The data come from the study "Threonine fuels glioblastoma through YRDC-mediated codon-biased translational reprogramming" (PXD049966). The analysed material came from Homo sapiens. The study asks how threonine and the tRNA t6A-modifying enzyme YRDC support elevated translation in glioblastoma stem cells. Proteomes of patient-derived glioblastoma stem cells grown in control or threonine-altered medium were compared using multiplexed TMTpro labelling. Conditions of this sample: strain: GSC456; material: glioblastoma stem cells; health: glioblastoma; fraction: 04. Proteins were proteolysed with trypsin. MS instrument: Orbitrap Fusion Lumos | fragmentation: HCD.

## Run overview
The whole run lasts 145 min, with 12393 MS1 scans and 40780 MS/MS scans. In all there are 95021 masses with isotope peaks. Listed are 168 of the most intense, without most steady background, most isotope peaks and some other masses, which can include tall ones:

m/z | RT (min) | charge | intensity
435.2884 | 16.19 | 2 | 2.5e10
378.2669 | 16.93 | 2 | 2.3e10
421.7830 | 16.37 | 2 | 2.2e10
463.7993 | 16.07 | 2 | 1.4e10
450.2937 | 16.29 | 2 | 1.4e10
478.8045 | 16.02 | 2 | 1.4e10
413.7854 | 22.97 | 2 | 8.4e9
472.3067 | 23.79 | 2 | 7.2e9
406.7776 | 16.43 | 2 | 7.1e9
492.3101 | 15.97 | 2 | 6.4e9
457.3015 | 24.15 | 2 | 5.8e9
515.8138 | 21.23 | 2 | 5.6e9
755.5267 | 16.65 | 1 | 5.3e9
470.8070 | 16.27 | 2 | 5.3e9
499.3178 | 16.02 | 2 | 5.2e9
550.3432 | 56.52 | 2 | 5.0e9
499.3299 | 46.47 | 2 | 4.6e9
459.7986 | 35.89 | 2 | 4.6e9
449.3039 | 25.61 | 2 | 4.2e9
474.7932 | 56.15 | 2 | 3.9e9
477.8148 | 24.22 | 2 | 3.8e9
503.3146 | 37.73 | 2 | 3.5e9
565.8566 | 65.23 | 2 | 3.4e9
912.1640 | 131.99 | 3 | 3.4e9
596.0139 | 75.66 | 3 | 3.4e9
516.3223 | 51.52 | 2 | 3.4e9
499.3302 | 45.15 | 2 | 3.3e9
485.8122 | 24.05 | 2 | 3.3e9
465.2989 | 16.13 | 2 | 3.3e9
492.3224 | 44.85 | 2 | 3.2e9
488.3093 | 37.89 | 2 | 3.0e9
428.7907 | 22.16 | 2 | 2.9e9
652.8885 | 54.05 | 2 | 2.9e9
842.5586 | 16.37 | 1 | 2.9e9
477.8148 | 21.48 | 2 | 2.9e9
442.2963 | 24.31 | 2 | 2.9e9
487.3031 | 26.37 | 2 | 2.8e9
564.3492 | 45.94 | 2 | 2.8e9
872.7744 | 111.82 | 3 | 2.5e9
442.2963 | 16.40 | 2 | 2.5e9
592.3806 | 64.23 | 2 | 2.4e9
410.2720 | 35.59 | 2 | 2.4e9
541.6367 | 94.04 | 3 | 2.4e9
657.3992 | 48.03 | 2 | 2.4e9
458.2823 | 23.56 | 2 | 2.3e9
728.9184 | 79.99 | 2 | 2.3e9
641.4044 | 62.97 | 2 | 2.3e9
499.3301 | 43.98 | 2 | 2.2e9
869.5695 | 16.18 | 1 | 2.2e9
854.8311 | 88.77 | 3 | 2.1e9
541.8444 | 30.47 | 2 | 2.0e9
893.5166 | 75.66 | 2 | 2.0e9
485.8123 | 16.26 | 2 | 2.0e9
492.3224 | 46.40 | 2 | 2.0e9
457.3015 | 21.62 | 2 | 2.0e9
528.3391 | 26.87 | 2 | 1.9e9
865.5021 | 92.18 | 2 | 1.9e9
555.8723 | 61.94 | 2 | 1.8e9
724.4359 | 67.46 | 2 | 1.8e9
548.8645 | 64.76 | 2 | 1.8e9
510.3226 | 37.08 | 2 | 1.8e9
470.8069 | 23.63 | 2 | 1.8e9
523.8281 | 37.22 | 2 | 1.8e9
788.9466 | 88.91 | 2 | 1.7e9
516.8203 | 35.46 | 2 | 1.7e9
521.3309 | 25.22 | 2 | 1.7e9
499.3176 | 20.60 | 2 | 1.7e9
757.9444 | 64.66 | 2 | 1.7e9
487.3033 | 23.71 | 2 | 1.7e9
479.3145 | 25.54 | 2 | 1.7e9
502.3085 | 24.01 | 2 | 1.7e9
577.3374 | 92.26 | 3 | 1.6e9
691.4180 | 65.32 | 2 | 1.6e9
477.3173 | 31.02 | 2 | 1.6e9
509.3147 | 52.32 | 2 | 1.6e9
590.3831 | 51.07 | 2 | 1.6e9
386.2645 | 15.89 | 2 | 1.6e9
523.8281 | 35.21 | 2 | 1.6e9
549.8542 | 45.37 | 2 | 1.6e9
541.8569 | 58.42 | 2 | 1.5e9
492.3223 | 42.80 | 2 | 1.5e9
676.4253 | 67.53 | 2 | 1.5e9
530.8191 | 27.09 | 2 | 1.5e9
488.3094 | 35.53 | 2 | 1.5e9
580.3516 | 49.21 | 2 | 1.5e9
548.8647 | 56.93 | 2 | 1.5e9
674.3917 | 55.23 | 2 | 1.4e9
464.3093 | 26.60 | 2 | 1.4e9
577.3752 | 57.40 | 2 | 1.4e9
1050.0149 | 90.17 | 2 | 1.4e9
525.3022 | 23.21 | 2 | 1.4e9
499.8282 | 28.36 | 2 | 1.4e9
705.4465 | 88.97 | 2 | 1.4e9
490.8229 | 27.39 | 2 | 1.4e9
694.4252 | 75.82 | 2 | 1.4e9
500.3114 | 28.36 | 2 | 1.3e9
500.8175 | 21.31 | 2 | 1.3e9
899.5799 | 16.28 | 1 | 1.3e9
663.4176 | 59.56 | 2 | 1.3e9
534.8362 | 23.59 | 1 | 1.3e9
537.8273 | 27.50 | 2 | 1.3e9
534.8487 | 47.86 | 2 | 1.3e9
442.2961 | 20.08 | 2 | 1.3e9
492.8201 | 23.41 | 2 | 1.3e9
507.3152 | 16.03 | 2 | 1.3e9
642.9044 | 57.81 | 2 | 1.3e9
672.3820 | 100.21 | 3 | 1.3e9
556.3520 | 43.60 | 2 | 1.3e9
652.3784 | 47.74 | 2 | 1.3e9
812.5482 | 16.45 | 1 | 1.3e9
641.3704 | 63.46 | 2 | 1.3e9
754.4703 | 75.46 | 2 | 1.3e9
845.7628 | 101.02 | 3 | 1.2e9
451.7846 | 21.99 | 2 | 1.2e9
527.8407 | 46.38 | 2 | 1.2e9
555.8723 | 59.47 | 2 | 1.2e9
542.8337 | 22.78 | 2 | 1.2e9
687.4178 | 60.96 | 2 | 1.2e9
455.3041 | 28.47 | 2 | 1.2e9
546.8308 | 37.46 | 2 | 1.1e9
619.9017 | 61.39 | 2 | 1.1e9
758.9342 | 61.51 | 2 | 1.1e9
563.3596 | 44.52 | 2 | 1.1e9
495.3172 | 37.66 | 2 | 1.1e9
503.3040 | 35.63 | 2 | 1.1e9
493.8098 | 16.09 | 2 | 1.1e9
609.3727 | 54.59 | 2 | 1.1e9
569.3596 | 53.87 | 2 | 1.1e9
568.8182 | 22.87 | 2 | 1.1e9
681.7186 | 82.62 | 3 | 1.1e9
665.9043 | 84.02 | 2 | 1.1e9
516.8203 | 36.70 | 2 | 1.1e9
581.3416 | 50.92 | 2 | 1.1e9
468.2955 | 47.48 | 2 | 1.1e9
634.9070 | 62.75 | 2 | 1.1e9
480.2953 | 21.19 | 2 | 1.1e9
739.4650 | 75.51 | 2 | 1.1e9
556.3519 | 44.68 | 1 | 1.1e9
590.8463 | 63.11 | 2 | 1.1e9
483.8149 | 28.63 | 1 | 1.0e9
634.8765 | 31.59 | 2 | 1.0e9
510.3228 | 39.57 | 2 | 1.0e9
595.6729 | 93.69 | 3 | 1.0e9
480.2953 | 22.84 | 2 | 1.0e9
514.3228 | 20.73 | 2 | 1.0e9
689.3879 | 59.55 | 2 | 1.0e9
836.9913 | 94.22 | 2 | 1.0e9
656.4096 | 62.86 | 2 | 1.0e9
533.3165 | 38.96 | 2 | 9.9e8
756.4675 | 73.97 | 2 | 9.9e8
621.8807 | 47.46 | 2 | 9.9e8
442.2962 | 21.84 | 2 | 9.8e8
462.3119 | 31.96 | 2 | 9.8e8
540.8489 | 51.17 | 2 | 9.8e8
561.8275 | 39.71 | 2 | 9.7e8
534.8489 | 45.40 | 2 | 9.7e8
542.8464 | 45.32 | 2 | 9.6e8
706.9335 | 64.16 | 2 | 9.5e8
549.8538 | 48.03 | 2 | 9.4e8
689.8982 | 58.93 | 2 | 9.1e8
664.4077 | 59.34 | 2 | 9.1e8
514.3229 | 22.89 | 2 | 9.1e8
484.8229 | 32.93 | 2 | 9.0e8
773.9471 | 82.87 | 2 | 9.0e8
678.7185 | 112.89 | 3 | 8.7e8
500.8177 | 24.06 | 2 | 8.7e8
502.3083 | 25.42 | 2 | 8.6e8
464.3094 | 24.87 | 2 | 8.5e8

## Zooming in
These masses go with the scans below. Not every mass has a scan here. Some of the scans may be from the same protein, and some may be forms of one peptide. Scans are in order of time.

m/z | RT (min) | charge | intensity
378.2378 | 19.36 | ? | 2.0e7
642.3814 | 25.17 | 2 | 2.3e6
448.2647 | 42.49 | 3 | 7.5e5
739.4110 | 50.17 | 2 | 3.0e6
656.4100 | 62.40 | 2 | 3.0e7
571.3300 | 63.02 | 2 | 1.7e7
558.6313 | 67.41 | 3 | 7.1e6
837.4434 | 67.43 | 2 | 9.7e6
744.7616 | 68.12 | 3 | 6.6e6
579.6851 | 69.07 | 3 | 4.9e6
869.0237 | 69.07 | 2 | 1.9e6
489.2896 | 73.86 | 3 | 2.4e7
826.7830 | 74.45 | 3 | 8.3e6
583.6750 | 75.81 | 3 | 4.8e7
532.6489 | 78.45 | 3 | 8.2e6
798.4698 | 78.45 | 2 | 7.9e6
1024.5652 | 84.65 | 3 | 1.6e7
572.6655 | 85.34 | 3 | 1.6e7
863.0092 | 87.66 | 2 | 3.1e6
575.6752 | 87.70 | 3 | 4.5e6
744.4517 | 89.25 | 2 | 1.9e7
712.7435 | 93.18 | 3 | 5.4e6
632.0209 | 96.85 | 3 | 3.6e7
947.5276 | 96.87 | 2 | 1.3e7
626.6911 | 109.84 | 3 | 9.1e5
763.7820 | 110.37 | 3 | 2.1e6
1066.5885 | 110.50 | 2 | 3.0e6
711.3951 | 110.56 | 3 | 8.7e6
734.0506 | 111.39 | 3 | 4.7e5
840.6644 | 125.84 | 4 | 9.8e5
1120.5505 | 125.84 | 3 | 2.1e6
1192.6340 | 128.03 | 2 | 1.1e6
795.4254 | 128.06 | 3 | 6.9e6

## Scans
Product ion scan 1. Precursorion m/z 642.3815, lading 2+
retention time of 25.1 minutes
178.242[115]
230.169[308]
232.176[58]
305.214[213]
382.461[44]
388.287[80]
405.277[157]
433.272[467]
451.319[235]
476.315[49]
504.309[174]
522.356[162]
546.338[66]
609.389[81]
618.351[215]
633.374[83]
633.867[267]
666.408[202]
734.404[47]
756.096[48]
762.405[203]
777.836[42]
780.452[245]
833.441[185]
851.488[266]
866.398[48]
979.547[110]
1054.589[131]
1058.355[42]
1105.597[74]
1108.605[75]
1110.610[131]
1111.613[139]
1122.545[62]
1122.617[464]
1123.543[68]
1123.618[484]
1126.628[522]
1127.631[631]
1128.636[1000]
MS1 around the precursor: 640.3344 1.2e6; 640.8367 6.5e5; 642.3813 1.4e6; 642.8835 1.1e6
Fragment annotation:
305.214	tag ion
405.277	a1+
433.272	b1+
451.319	y1+
476.315	a2+
504.309	b2+
522.356	y2+
609.389	y3+
618.351	b3+
633.374	prec-H2O++
633.867	prec-NH3++
666.408	y4+
762.405	b5+
780.452	y5+
833.441	b6+
851.488	y6+
Best match: [TMTpro]-QANGSAK[TMTpro]
Chance of being right: 0.99
Protein: Sickle tail protein homolog (KIAA1217, Q5T5P2)

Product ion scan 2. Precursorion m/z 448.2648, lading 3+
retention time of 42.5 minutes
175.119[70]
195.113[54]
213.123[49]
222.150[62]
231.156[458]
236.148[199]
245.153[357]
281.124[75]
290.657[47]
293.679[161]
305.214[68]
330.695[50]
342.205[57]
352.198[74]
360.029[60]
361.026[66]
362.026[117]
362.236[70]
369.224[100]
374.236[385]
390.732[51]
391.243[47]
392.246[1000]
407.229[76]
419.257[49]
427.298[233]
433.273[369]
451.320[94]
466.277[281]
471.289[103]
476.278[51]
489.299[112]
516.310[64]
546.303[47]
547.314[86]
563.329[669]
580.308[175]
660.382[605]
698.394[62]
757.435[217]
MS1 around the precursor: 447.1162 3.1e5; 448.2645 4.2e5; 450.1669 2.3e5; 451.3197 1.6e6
Fragment annotation:
175.119	y1+
195.113	internal PP
305.214	tag ion
330.695	y6++
352.198	y3-NH3+
369.224	y3+
392.246	b1+
466.277	y4+
471.289	b2-H2O+
476.278	y9++
489.299	b2+
546.303	y5-NH3+
563.329	y5+
660.382	y6+
757.435	y7+
Best match: [TMTpro]-SPPPPPPPPR
Chance of being right: 0.99
Protein: Sickle tail protein homolog (KIAA1217, Q5T5P2)

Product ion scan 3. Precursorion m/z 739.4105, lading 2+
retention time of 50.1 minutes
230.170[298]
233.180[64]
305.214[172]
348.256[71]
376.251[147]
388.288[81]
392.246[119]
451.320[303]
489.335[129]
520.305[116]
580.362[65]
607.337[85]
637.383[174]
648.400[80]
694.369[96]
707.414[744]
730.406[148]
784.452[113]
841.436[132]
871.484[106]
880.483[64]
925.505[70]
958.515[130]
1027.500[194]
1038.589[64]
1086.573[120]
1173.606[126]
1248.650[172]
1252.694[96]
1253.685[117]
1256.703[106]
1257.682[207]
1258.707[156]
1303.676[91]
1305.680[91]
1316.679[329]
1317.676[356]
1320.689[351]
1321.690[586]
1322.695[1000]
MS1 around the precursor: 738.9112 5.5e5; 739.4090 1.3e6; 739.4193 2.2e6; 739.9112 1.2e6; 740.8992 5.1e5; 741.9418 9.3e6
Fragment annotation:
305.214	tag ion
392.246	b1+
451.320	y1+
520.305	b3+
580.362	y2+
607.337	b4+
637.383	y3+
694.369	b5+
730.406	prec-H2O++
784.452	y4+
841.436	b6+
871.484	y5+
958.515	y6+
1027.500	b8+
1086.573	y8+
Best match: [TMTpro]-SGASSFGEK[TMTpro]
Chance of being right: 0.99
Protein: Mediator of RNA polymerase II transcription subunit 16 (MED16, Q9Y2X0)

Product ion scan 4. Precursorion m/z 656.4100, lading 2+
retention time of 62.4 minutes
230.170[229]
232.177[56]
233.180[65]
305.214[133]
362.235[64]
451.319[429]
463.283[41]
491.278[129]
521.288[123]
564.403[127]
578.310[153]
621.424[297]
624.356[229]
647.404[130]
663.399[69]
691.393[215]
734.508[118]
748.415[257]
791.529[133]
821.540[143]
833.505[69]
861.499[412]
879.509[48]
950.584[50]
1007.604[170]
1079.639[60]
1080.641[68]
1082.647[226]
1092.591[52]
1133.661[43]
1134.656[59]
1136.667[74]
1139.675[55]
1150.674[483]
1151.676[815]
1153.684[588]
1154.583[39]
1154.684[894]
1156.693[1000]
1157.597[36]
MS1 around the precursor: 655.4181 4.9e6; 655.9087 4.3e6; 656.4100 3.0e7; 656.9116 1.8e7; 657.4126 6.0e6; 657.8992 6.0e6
Fragment annotation:
305.214	tag ion
362.235	b1+
451.319	y1+
463.283	a2+
491.278	b2+
564.403	y2+
578.310	b3+
621.424	y3+
647.404	prec-H2O++
663.399	a4+
691.393	b4+
734.508	y4+
748.415	b5+
821.540	y5+
833.505	a6+
861.499	b6+
950.584	y6+
Best match: [TMTpro]-GESLGIK[TMTpro]
Chance of being right: 0.99
Protein: Cysteine and glycine-rich protein 1 (CSRP1, P21291)

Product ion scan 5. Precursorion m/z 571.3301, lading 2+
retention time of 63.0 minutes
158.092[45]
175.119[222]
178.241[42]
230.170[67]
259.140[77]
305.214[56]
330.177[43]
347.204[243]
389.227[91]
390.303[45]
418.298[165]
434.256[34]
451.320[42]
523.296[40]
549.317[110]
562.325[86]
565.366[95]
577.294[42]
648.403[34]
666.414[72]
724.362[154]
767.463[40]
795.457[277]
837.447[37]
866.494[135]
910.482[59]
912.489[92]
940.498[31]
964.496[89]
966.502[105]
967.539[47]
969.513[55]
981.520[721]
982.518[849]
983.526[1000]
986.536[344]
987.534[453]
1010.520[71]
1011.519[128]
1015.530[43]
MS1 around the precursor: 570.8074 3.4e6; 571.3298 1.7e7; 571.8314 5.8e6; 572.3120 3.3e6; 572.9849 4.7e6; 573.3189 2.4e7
Fragment annotation:
158.092	y1-NH3+
175.119	y1+
259.140	y2-NH3+
305.214	tag ion
330.177	y3-NH3+
347.204	y3+
390.303	a1+
418.298	b1+
562.325	prec-H2O++
565.366	b2+
577.294	y5+
648.403	b3-H2O+
666.414	b3+
724.362	y6+
767.463	a4+
795.457	b4+
866.494	b5+
967.539	b6+
Best match: [TMTpro]-LFTEATR
Chance of being right: 0.99
Protein: 26S proteasome non-ATPase regulatory subunit 8 (PSMD8, P48556)

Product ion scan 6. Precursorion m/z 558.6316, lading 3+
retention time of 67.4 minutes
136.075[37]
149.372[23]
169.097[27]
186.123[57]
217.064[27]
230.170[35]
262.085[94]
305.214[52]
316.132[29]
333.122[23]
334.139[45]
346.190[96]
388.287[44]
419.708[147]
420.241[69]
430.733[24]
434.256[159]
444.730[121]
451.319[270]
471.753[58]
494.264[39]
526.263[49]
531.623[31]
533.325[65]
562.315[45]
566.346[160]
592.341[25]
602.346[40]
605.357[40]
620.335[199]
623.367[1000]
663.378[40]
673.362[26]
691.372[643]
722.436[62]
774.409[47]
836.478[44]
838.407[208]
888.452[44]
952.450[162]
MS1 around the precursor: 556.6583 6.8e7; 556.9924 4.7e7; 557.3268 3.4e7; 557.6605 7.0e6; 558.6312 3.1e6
Fragment annotation:
262.085	internal M[Oxidation]N
305.214	tag ion
333.122	internal AM[Oxidation]N
434.256	b1+
451.319	y1+
566.346	y2+
592.341	a2+
605.357	y3-H2O+
620.335	b2+
623.367	y3+
663.378	a3+
673.362	b3-H2O+
691.372	b3+
722.436	y4+
774.409	b4-CH4SO+
836.478	y5+
838.407	b4+
888.452	b5-CH4SO+
952.450	b5+
Best match: [TMTpro]-EWAM[Oxidation]NVGDK[TMTpro]
Chance of being right: 0.99
Protein: Catechol O-methyltransferase (COMT, P21964)

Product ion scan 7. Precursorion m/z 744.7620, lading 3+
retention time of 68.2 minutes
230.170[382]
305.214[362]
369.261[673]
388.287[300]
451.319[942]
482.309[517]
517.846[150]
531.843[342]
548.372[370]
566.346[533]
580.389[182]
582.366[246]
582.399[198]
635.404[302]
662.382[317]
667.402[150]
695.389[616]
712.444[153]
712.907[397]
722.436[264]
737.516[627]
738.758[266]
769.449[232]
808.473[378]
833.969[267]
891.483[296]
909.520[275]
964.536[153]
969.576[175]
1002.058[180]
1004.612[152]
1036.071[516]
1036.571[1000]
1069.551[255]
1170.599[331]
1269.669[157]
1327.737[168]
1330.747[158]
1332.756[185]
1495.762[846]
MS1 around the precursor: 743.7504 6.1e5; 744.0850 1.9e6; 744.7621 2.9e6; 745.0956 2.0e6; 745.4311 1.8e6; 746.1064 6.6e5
Fragment annotation:
305.214	tag ion
369.261	b1++
451.319	y1+
482.309	b3++
531.843	b4++
566.346	y2+
582.366	b5++
662.382	b6++
695.389	y3+
712.907	b7++
737.516	b1+
738.758	prec-H2O+++
769.449	b8++
808.473	y4+
833.969	b9++
891.483	b10++
909.520	y5+
1069.551	y6+
1170.599	y7+
1269.669	y8+
1495.762	y10+
Best match: [TMTpro]-K[TMTpro]PEVTC[Carbamidomethyl]TLEDK[TMTpro]
Chance of being right: 0.99
Protein: Transcription elongation factor A protein-like 4 (TCEAL4, Q96EI5)

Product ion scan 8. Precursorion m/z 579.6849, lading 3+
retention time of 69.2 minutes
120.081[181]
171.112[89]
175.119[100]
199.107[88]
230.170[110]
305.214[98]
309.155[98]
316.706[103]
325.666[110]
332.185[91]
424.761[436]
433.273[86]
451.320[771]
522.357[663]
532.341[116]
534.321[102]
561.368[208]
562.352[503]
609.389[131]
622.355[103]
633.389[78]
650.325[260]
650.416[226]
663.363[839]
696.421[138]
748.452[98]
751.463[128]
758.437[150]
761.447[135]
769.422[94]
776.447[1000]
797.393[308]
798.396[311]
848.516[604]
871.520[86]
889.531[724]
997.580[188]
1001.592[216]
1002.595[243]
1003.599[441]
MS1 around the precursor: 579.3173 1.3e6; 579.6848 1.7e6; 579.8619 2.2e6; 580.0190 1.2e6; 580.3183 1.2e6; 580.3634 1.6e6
Fragment annotation:
171.112	internal PT-CO
199.107	internal PT
305.214	tag ion
424.761	y5++
451.320	y1+
522.357	y2+
534.321	b2+
633.389	y3-NH3+
650.416	y3+
663.363	b3+
748.452	a4+
751.463	y4+
758.437	b4-H2O+
776.447	b4+
848.516	y5+
871.520	b5-H2O+
889.531	b5+
Best match: [TMTpro]-TQEIIPTQAK[TMTpro]
Chance of being right: 0.98
Protein: Conserved oligomeric Golgi complex subunit 1 (COG1, Q8WTW3)

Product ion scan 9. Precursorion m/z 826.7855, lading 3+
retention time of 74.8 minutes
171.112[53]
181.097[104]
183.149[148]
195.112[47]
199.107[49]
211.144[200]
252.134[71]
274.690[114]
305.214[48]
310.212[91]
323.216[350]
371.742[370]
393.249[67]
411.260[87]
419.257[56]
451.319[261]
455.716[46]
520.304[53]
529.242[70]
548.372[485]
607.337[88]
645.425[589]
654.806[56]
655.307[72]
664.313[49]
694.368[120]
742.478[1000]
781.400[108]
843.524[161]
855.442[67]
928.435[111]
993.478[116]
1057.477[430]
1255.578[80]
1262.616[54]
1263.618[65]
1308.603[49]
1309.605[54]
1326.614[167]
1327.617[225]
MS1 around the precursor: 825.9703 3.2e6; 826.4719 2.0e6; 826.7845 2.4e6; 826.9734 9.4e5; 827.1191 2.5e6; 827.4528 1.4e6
Fragment annotation:
171.112	internal PT-CO
181.097	internal PT-H2O
183.149	internal PL-CO
195.112	internal PP
199.107	internal PT
211.144	internal PL
274.690	y2++
305.214	tag ion
310.212	internal PLV
323.216	y3++
371.742	y4++
411.260	internal PLVT
419.257	b1+
451.319	y1+
520.304	b2+
548.372	y2+
607.337	b3+
645.425	y3+
694.368	b4+
742.478	y4+
781.400	b5+
843.524	y5+
928.435	b6+
993.478	b7-CH4SO+
1057.477	b7+
1255.578	b9+
1262.616	b10-CH4SO+
1263.618	b10-CH4SO+ iso1
1308.603	b10-H2O+
1309.605	b10-H2O+ iso1
1326.614	b10+
1327.617	b10+ iso1
Best match: [TMTpro]-NTSSSM[Oxidation]EPTAPLVTPPPK[TMTpro]
Chance of being right: 0.99
Protein: Tudor and KH domain-containing protein (TDRKH, Q9Y2W6)

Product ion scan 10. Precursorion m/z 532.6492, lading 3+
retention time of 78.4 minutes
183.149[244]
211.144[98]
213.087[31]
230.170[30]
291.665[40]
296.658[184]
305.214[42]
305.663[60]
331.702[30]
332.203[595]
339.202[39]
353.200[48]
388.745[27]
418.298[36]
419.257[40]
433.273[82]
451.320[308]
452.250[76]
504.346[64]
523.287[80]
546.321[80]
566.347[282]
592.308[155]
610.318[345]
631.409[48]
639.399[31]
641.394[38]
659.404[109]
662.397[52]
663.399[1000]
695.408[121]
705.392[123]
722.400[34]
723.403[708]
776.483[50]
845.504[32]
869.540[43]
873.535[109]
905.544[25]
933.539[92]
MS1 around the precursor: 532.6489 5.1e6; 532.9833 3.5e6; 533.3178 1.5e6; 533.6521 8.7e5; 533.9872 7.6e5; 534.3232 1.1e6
Fragment annotation:
183.149	internal IP-CO
211.144	internal IP
213.087	internal PD
305.214	tag ion
332.203	y3++
388.745	y4++
451.320	y1+
452.250	b1+
523.287	b2+
546.321	b3-CH4SO+
566.347	y2+
592.308	b3-H2O+
610.318	b3+
659.404	b4-CH4SO+
663.399	y3+
695.408	a4+
705.392	b4-H2O+
723.403	b4+
776.483	y4+
869.540	b6-CH4SO+
873.535	y5+
905.544	a6+
933.539	b6+
Best match: [TMTpro]-M[Oxidation]ASIPLPDK[TMTpro]
Chance of being right: 0.99
Protein: Purine nucleoside phosphorylase (PNP, P00491)

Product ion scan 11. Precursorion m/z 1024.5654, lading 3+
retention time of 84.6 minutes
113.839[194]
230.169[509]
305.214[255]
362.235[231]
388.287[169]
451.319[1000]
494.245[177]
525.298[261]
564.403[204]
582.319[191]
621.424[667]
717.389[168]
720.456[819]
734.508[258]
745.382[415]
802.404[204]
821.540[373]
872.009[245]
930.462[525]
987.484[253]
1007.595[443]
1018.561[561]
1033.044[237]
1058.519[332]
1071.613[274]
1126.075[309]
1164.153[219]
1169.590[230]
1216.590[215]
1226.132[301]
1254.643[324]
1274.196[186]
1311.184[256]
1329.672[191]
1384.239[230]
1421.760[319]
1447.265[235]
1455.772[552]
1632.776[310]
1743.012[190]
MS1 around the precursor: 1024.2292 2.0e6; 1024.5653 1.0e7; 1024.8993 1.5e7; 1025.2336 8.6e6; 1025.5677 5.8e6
Relative to scan 4, this peptide measures about 1759.87 Da heavier. Recurring here: that scan's b1+, y1+, y2+, y3+, y4+ and y5+.
Fragment annotation:
305.214	tag ion
362.235	b1+
451.319	y1+
525.298	b2+
564.403	y2+
582.319	b3+
621.424	y3+
717.389	a4+
720.456	y8++
734.508	y4+
745.382	b4+
802.404	b5+
821.540	y5+
872.009	y11++
930.462	b6+
987.484	b7+
1007.595	y7+
1018.561	prec-H2O+++
1033.044	b15++
1058.519	b8+
1071.613	y16++
1126.075	b17++
1164.153	y18++
1169.590	b18++
1216.590	b10+
1226.132	b19++
1254.643	b20++
1274.196	y20++
1311.184	b21++
1329.672	b11+
1632.776	b14+
1743.012	y11+
Best match: [TMTpro]-GYGYGQGAGTLSTDK[TMTpro]GESLGIK[TMTpro]
Chance of being right: 0.99
Protein: Cysteine and glycine-rich protein 1 (CSRP1, P21291)

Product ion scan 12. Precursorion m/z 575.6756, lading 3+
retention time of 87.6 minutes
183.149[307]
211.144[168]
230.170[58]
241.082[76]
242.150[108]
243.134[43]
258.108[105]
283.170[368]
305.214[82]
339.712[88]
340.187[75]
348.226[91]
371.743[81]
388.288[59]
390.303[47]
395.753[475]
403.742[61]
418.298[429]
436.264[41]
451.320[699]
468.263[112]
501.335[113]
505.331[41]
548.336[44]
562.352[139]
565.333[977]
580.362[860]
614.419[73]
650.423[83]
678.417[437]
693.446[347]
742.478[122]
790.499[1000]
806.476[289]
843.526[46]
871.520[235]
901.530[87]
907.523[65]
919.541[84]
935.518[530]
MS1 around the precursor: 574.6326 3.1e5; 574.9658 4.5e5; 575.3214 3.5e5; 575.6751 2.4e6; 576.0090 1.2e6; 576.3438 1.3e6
Fragment annotation:
183.149	internal PL-CO
211.144	internal PL
242.150	internal LQ
243.134	internal LE
258.108	internal QE
305.214	tag ion
340.187	internal EPL
390.303	a1+
395.753	y4++
418.298	b1+
451.320	y1+
501.335	b2-CH4SO+
562.352	y2-H2O+
565.333	b2+
580.362	y2+
614.419	b3-CH4SO+
650.423	a3+
678.417	b3+
693.446	y3+
742.478	b4-CH4SO+
790.499	y4+
806.476	b4+
871.520	b5-CH4SO+
901.530	y5-H2O+
907.523	a5+
919.541	y5+
935.518	b5+
Best match: [TMTpro]-LM[Oxidation]LQEPLEK[TMTpro]
Chance of being right: 0.99
Protein: Cytochrome c oxidase assembly protein COX19 (COX19, Q49B96)

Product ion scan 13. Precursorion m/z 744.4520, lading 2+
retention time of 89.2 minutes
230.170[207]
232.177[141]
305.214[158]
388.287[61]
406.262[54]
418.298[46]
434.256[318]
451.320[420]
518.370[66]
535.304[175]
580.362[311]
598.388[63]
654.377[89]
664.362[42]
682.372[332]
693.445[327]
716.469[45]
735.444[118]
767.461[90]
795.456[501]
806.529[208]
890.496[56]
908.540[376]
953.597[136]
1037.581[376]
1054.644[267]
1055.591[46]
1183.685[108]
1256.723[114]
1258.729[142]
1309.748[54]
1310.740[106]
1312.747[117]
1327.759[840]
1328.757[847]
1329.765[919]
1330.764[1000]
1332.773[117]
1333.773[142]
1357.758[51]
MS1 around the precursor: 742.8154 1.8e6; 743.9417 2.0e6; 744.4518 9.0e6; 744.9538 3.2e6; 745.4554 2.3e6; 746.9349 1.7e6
Fragment annotation:
305.214	tag ion
406.262	b1+
451.320	y1+
535.304	b2+
580.362	y2+
654.377	a3+
664.362	b3-H2O+
682.372	b3+
693.445	y3+
735.444	prec-H2O++
767.461	a4+
795.456	b4+
806.529	y4+
908.540	b5+
953.597	y5+
1037.581	b6+
Best match: [TMTpro]-TEFILEK[TMTpro]
Chance of being right: 0.40
Alternatives: [TMTpro]-TFEILEK[TMTpro], 0.35; anything else, 0.25
The peaks leave doubt about the order of one residue pair.

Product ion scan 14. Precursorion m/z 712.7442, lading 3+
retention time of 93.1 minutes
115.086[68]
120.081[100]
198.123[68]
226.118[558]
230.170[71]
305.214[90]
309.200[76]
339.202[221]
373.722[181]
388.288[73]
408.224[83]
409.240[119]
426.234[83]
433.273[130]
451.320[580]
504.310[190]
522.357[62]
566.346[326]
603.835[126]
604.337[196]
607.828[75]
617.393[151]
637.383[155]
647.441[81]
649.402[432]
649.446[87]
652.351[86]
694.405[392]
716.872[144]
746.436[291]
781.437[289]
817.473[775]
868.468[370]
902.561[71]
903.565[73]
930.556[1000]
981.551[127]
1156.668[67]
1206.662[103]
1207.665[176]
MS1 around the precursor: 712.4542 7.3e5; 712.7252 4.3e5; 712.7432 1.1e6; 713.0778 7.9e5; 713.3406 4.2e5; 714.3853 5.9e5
Fragment annotation:
198.123	internal PQ-CO
226.118	internal PQ
305.214	tag ion
339.202	internal LPQ
426.234	internal PQLS
433.273	b1+
451.320	y1+
504.310	b2+
566.346	y2+
603.835	y9++
617.393	b3+
637.383	y3+
694.405	y4+
746.436	b4+
781.437	y5+
817.473	b5+
868.468	y6+
902.561	a6+
903.565	a6+ iso1
930.556	b6+
981.551	y7+
1206.662	y9+
Best match: [TMTpro]-QALEALPQLSSGADK[TMTpro]
Chance of being right: 0.99
Protein: Exocyst complex component 2 (EXOC2, Q96KP1)

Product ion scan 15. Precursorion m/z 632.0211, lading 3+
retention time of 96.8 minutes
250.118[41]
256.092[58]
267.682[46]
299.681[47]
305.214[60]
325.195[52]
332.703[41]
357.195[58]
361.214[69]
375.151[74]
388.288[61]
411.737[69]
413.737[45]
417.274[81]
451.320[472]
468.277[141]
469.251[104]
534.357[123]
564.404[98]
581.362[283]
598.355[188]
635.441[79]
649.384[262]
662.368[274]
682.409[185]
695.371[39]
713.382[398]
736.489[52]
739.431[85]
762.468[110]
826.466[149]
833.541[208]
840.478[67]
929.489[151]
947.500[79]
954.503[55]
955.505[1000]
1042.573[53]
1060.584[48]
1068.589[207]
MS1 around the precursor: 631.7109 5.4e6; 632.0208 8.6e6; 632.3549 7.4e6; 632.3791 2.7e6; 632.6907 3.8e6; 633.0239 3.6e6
Fragment annotation:
267.682	y2-CH4SO++
299.681	y2++
305.214	tag ion
325.195	y3-CH4SO++
357.195	y3++
375.151	internal TGTD
413.737	y4++
451.320	y1+
468.277	b1+
534.357	y2-CH4SO+
581.362	b2+
598.355	y2+
649.384	y3-CH4SO+
682.409	b3+
695.371	y3-H2O+
713.382	y3+
739.431	b4+
762.468	y4-CH4SO+
826.466	y4+
840.478	b5+
955.505	b6+
1068.589	b7+
Best match: [TMTpro]-YITGTDILDM[Oxidation]K[TMTpro]
Chance of being right: 0.99
Protein: Transmembrane emp24 domain-containing protein 5 (TMED5, Q9Y3A6)

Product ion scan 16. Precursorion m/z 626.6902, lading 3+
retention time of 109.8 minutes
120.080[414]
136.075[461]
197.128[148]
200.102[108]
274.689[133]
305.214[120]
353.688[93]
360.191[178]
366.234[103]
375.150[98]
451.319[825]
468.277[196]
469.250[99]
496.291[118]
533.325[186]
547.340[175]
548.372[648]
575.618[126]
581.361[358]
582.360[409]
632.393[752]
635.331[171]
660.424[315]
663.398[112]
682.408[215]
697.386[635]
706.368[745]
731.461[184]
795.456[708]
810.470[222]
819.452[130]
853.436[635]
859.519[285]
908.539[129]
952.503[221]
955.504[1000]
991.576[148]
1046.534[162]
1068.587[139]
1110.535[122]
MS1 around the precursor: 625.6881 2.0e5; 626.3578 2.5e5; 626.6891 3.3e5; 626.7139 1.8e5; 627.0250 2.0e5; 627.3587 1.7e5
Compared with scan 15, this peptide measures about 15.99 Da lighter. Recurring here: scan 15's b1+, b2+, b3+, b6+, b7+ and y1+. Shifted by that mass: that scan's y2+ to 582.360, y3+ to 697.386, y4+ to 810.470.
Fragment annotation:
136.075	Y immonium
305.214	tag ion
375.150	internal TGTD
451.319	y1+
468.277	b1+
581.361	b2+
582.360	y2+
682.408	b3+
697.386	y3+
810.470	y4+
955.504	b6+
1068.587	b7+
Best match: [TMTpro]-YITGTDILDMK[TMTpro]
Chance of being right: 0.99
Protein: Transmembrane emp24 domain-containing protein 5 (TMED5, Q9Y3A6)
Probable co-eluting peptide: [TMTpro]-ELIAQLELDPK[TMTpro], charge 3, m/z 626.38; its peaks: b2+ 547.340, y2+ 548.372, b3+ 660.424, y3+ 663.398, b4+ 731.461, b5+ 859.519

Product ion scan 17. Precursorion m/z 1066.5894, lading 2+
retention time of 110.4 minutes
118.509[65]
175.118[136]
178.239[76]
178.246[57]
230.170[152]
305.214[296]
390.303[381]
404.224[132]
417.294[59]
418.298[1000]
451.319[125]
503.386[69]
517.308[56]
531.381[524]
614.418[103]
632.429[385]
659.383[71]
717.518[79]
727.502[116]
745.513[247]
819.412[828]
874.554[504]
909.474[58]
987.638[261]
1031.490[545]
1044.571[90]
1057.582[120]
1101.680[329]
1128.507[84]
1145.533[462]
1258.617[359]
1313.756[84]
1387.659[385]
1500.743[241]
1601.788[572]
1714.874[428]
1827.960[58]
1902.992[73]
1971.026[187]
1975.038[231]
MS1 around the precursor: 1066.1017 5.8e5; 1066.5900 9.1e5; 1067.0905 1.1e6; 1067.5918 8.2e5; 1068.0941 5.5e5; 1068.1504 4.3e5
Fragment annotation:
175.118	y1+
305.214	tag ion
390.303	a1+
404.224	y3+
418.298	b1+
503.386	a2+
517.308	y4+
531.381	b2+
614.418	b3-H2O+
632.429	b3+
659.383	y6+
717.518	a4+
727.502	b4-H2O+
745.513	b4+
819.412	y7+
874.554	b5+
987.638	b6+
1031.490	y9+
1057.582	prec-H2O++
1101.680	b7+
1128.507	y10-NH3+
1145.533	y10+
1258.617	y11+
1313.756	b9+
1387.659	y12+
1500.743	y13+
1601.788	y14+
1714.874	y15+
Best match: [TMTpro]-LITIEINPDC[Carbamidomethyl]AAITQR
Chance of being right: 0.99
Protein: Catechol O-methyltransferase (COMT, P21964)

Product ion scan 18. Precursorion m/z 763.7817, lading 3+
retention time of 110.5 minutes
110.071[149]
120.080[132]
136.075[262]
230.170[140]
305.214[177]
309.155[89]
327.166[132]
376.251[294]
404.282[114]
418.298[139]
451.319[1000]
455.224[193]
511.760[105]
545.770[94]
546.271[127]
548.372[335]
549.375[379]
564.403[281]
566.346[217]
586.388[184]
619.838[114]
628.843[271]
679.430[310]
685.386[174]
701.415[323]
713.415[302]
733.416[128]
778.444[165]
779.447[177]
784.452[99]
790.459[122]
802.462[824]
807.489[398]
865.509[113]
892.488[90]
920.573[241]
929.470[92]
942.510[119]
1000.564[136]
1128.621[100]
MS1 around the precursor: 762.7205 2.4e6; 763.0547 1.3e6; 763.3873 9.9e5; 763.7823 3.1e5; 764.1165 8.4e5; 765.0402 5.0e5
Fragment annotation:
305.214	tag ion
309.155	internal PTQ-H2O
327.166	internal PTQ
376.251	b1+
451.319	y1+
455.224	internal PTQQ
564.403	y2+
586.388	b3+
679.430	y3+
701.415	b4+
784.452	b5-H2O+
790.459	y4-NH3+
802.462	b5+
807.489	y4+
920.573	y5+
1000.564	b7+
1128.621	b8+
Best match: [TMTpro]-APIDTPTQQLIQDIK[TMTpro]
Chance of being right: 0.99
Protein: Unconventional myosin-X (MYO10, Q9HD67)

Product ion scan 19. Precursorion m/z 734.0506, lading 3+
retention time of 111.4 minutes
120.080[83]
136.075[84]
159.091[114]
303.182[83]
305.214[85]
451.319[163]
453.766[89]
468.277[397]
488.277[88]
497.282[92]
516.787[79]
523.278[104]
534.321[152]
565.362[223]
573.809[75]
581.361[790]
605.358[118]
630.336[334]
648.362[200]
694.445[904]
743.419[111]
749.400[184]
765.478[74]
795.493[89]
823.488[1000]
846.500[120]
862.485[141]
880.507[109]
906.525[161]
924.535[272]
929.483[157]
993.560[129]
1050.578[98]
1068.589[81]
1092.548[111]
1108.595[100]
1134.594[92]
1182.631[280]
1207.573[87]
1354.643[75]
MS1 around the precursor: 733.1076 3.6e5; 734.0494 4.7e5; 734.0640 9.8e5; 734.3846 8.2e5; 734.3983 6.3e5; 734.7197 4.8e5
Fragment annotation:
120.080	F immonium
136.075	Y immonium
305.214	tag ion
534.321	b2+
605.358	b3+
630.336	y5+
743.419	y6+
846.500	b5+
929.483	y8+
993.560	b6+
1092.548	y9+
1108.595	b7+
1207.573	y10+
1354.643	y11+
Best match: [TMTpro]-TQAQIFDYGEIPNFPR
Chance of being right: 0.99
Protein: Purine nucleoside phosphorylase (PNP, P00491)

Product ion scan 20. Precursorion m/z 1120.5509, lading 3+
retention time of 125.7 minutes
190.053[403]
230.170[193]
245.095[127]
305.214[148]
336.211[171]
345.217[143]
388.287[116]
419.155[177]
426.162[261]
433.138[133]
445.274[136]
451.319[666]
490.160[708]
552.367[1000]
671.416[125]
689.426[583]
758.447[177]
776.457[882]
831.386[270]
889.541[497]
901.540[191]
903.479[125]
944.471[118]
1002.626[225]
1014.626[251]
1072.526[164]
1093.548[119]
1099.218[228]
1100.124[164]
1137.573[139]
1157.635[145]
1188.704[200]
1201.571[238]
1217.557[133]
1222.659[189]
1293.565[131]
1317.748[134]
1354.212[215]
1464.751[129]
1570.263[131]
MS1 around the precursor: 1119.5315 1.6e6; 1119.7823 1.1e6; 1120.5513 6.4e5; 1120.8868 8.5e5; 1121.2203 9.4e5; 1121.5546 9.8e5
Fragment annotation:
190.053	b1+
305.214	tag ion
336.211	y3-H2O++
345.217	y3++
426.162	b4-CH4SO+
433.138	b3+
445.274	y5++
451.319	y1+
490.160	b4+
552.367	y2+
671.416	y3-H2O+
689.426	y3+
758.447	y4-H2O+
776.457	y4+
889.541	y5+
1002.626	y6+
1099.218	prec-CH4SO+++
1100.124	y13++
1157.635	y14++
1188.704	y7+
1317.748	y8+
1354.212	y17++
Best match: [Acetyl]-M[Oxidation]ENGYTYEDYK[TMTpro]NTAEWLLSHTK[TMTpro]
Chance of being right: 0.99
Protein: Purine nucleoside phosphorylase (PNP, P00491)

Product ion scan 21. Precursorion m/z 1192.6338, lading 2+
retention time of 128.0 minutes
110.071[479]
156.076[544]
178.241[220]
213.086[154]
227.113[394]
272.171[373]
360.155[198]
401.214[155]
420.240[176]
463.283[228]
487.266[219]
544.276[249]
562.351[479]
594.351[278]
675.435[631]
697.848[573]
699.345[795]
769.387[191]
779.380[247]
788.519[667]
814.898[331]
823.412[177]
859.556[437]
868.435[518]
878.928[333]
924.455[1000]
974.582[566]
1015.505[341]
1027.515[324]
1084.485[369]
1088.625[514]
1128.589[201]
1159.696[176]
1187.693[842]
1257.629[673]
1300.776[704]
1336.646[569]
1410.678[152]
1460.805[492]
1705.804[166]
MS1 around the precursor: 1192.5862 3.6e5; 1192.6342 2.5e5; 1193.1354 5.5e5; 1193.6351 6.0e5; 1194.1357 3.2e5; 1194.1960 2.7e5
Fragment annotation:
110.071	H immonium
156.076	y1+
213.086	internal PD
227.113	y2+
360.155	internal PDF
463.283	b2+
487.266	y4+
544.276	internal PDFLA
562.351	b3+
675.435	b4+
699.345	y6+
788.519	b5+
859.556	b6+
924.455	y9+
974.582	b7+
1084.485	y10+
1088.625	b8+
1159.696	a9+
1187.693	b9+
1300.776	b10+
1410.678	y13+
1460.805	b11+
Best match: [TMTpro]-GTVLLADNVIC[Carbamidomethyl]PGAPDFLAH
Chance of being right: 0.99
Protein: Catechol O-methyltransferase (COMT, P21964)

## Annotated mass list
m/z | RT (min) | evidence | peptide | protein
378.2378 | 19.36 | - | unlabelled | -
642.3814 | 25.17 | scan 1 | [TMTpro]-QANGSAK[TMTpro] | KIAA1217
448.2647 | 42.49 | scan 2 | [TMTpro]-SPPPPPPPPR | KIAA1217
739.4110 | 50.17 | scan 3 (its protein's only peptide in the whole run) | [TMTpro]-SGASSFGEK[TMTpro] | MED16 (rests on one peptide)
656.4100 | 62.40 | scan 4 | [TMTpro]-GESLGIK[TMTpro] | CSRP1
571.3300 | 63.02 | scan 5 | [TMTpro]-LFTEATR | PSMD8
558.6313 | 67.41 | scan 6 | [TMTpro]-EWAM[Oxidation]NVGDK[TMTpro] | COMT
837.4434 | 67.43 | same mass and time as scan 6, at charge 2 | [TMTpro]-EWAM[Oxidation]NVGDK[TMTpro] | COMT
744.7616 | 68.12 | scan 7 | [TMTpro]-K[TMTpro]PEVTC[Carbamidomethyl]TLEDK[TMTpro] | TCEAL4
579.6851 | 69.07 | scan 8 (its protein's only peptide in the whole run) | [TMTpro]-TQEIIPTQAK[TMTpro] | COG1 (rests on one peptide)
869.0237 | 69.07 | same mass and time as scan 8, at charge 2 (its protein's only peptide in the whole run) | [TMTpro]-TQEIIPTQAK[TMTpro] | COG1 (rests on one peptide)
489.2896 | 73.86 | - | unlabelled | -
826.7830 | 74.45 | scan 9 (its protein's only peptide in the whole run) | [TMTpro]-NTSSSM[Oxidation]EPTAPLVTPPPK[TMTpro] | TDRKH (rests on one peptide)
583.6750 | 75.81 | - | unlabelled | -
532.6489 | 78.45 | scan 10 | [TMTpro]-M[Oxidation]ASIPLPDK[TMTpro] | PNP
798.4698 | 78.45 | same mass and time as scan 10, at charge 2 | [TMTpro]-M[Oxidation]ASIPLPDK[TMTpro] | PNP
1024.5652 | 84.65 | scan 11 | [TMTpro]-GYGYGQGAGTLSTDK[TMTpro]GESLGIK[TMTpro] | CSRP1
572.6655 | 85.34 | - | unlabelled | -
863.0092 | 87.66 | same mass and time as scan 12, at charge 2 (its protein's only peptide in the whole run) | [TMTpro]-LM[Oxidation]LQEPLEK[TMTpro] | COX19 (rests on one peptide)
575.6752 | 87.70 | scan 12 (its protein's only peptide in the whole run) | [TMTpro]-LM[Oxidation]LQEPLEK[TMTpro] | COX19 (rests on one peptide)
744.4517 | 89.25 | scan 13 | [TMTpro]-TEFILEK[TMTpro] (only a guess) | -
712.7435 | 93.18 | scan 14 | [TMTpro]-QALEALPQLSSGADK[TMTpro] | EXOC2
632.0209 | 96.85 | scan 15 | [TMTpro]-YITGTDILDM[Oxidation]K[TMTpro] | TMED5
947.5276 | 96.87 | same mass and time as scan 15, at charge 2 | [TMTpro]-YITGTDILDM[Oxidation]K[TMTpro] | TMED5
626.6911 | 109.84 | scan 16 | [TMTpro]-YITGTDILDMK[TMTpro] | TMED5
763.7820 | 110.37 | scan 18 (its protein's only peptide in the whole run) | [TMTpro]-APIDTPTQQLIQDIK[TMTpro] | MYO10 (rests on one peptide)
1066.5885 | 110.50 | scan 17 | [TMTpro]-LITIEINPDC[Carbamidomethyl]AAITQR | COMT
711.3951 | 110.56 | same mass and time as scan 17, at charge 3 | [TMTpro]-LITIEINPDC[Carbamidomethyl]AAITQR | COMT
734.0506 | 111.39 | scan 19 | [TMTpro]-TQAQIFDYGEIPNFPR | PNP
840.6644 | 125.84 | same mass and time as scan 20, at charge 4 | [Acetyl]-M[Oxidation]ENGYTYEDYK[TMTpro]NTAEWLLSHTK[TMTpro] | PNP
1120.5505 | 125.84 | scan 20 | [Acetyl]-M[Oxidation]ENGYTYEDYK[TMTpro]NTAEWLLSHTK[TMTpro] | PNP
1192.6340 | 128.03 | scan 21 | [TMTpro]-GTVLLADNVIC[Carbamidomethyl]PGAPDFLAH | COMT
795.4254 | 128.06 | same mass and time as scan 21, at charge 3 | [TMTpro]-GTVLLADNVIC[Carbamidomethyl]PGAPDFLAH | COMT

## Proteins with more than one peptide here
- Scans 1 and 2: 2 peptides of Sickle tail protein homolog (KIAA1217, Q5T5P2). These scans cover residues 1044-1053 and 1778-1784 of its 1943 residues.
- Scans 4 and 11: 2 peptides of Cysteine and glycine-rich protein 1 (CSRP1, P21291). These scans cover residues 70-91 of its 193 residues.
- Scans 6, 17 and 21: 3 peptides of Catechol O-methyltransferase (COMT, P21964). These scans cover residues 87-95, 136-151 and 213-232 of its 271 residues.
- Scans 10, 19 and 20: 3 peptides of Purine nucleoside phosphorylase (PNP, P00491). These scans cover residues 1-22, 43-58 and 279-287 of its 289 residues.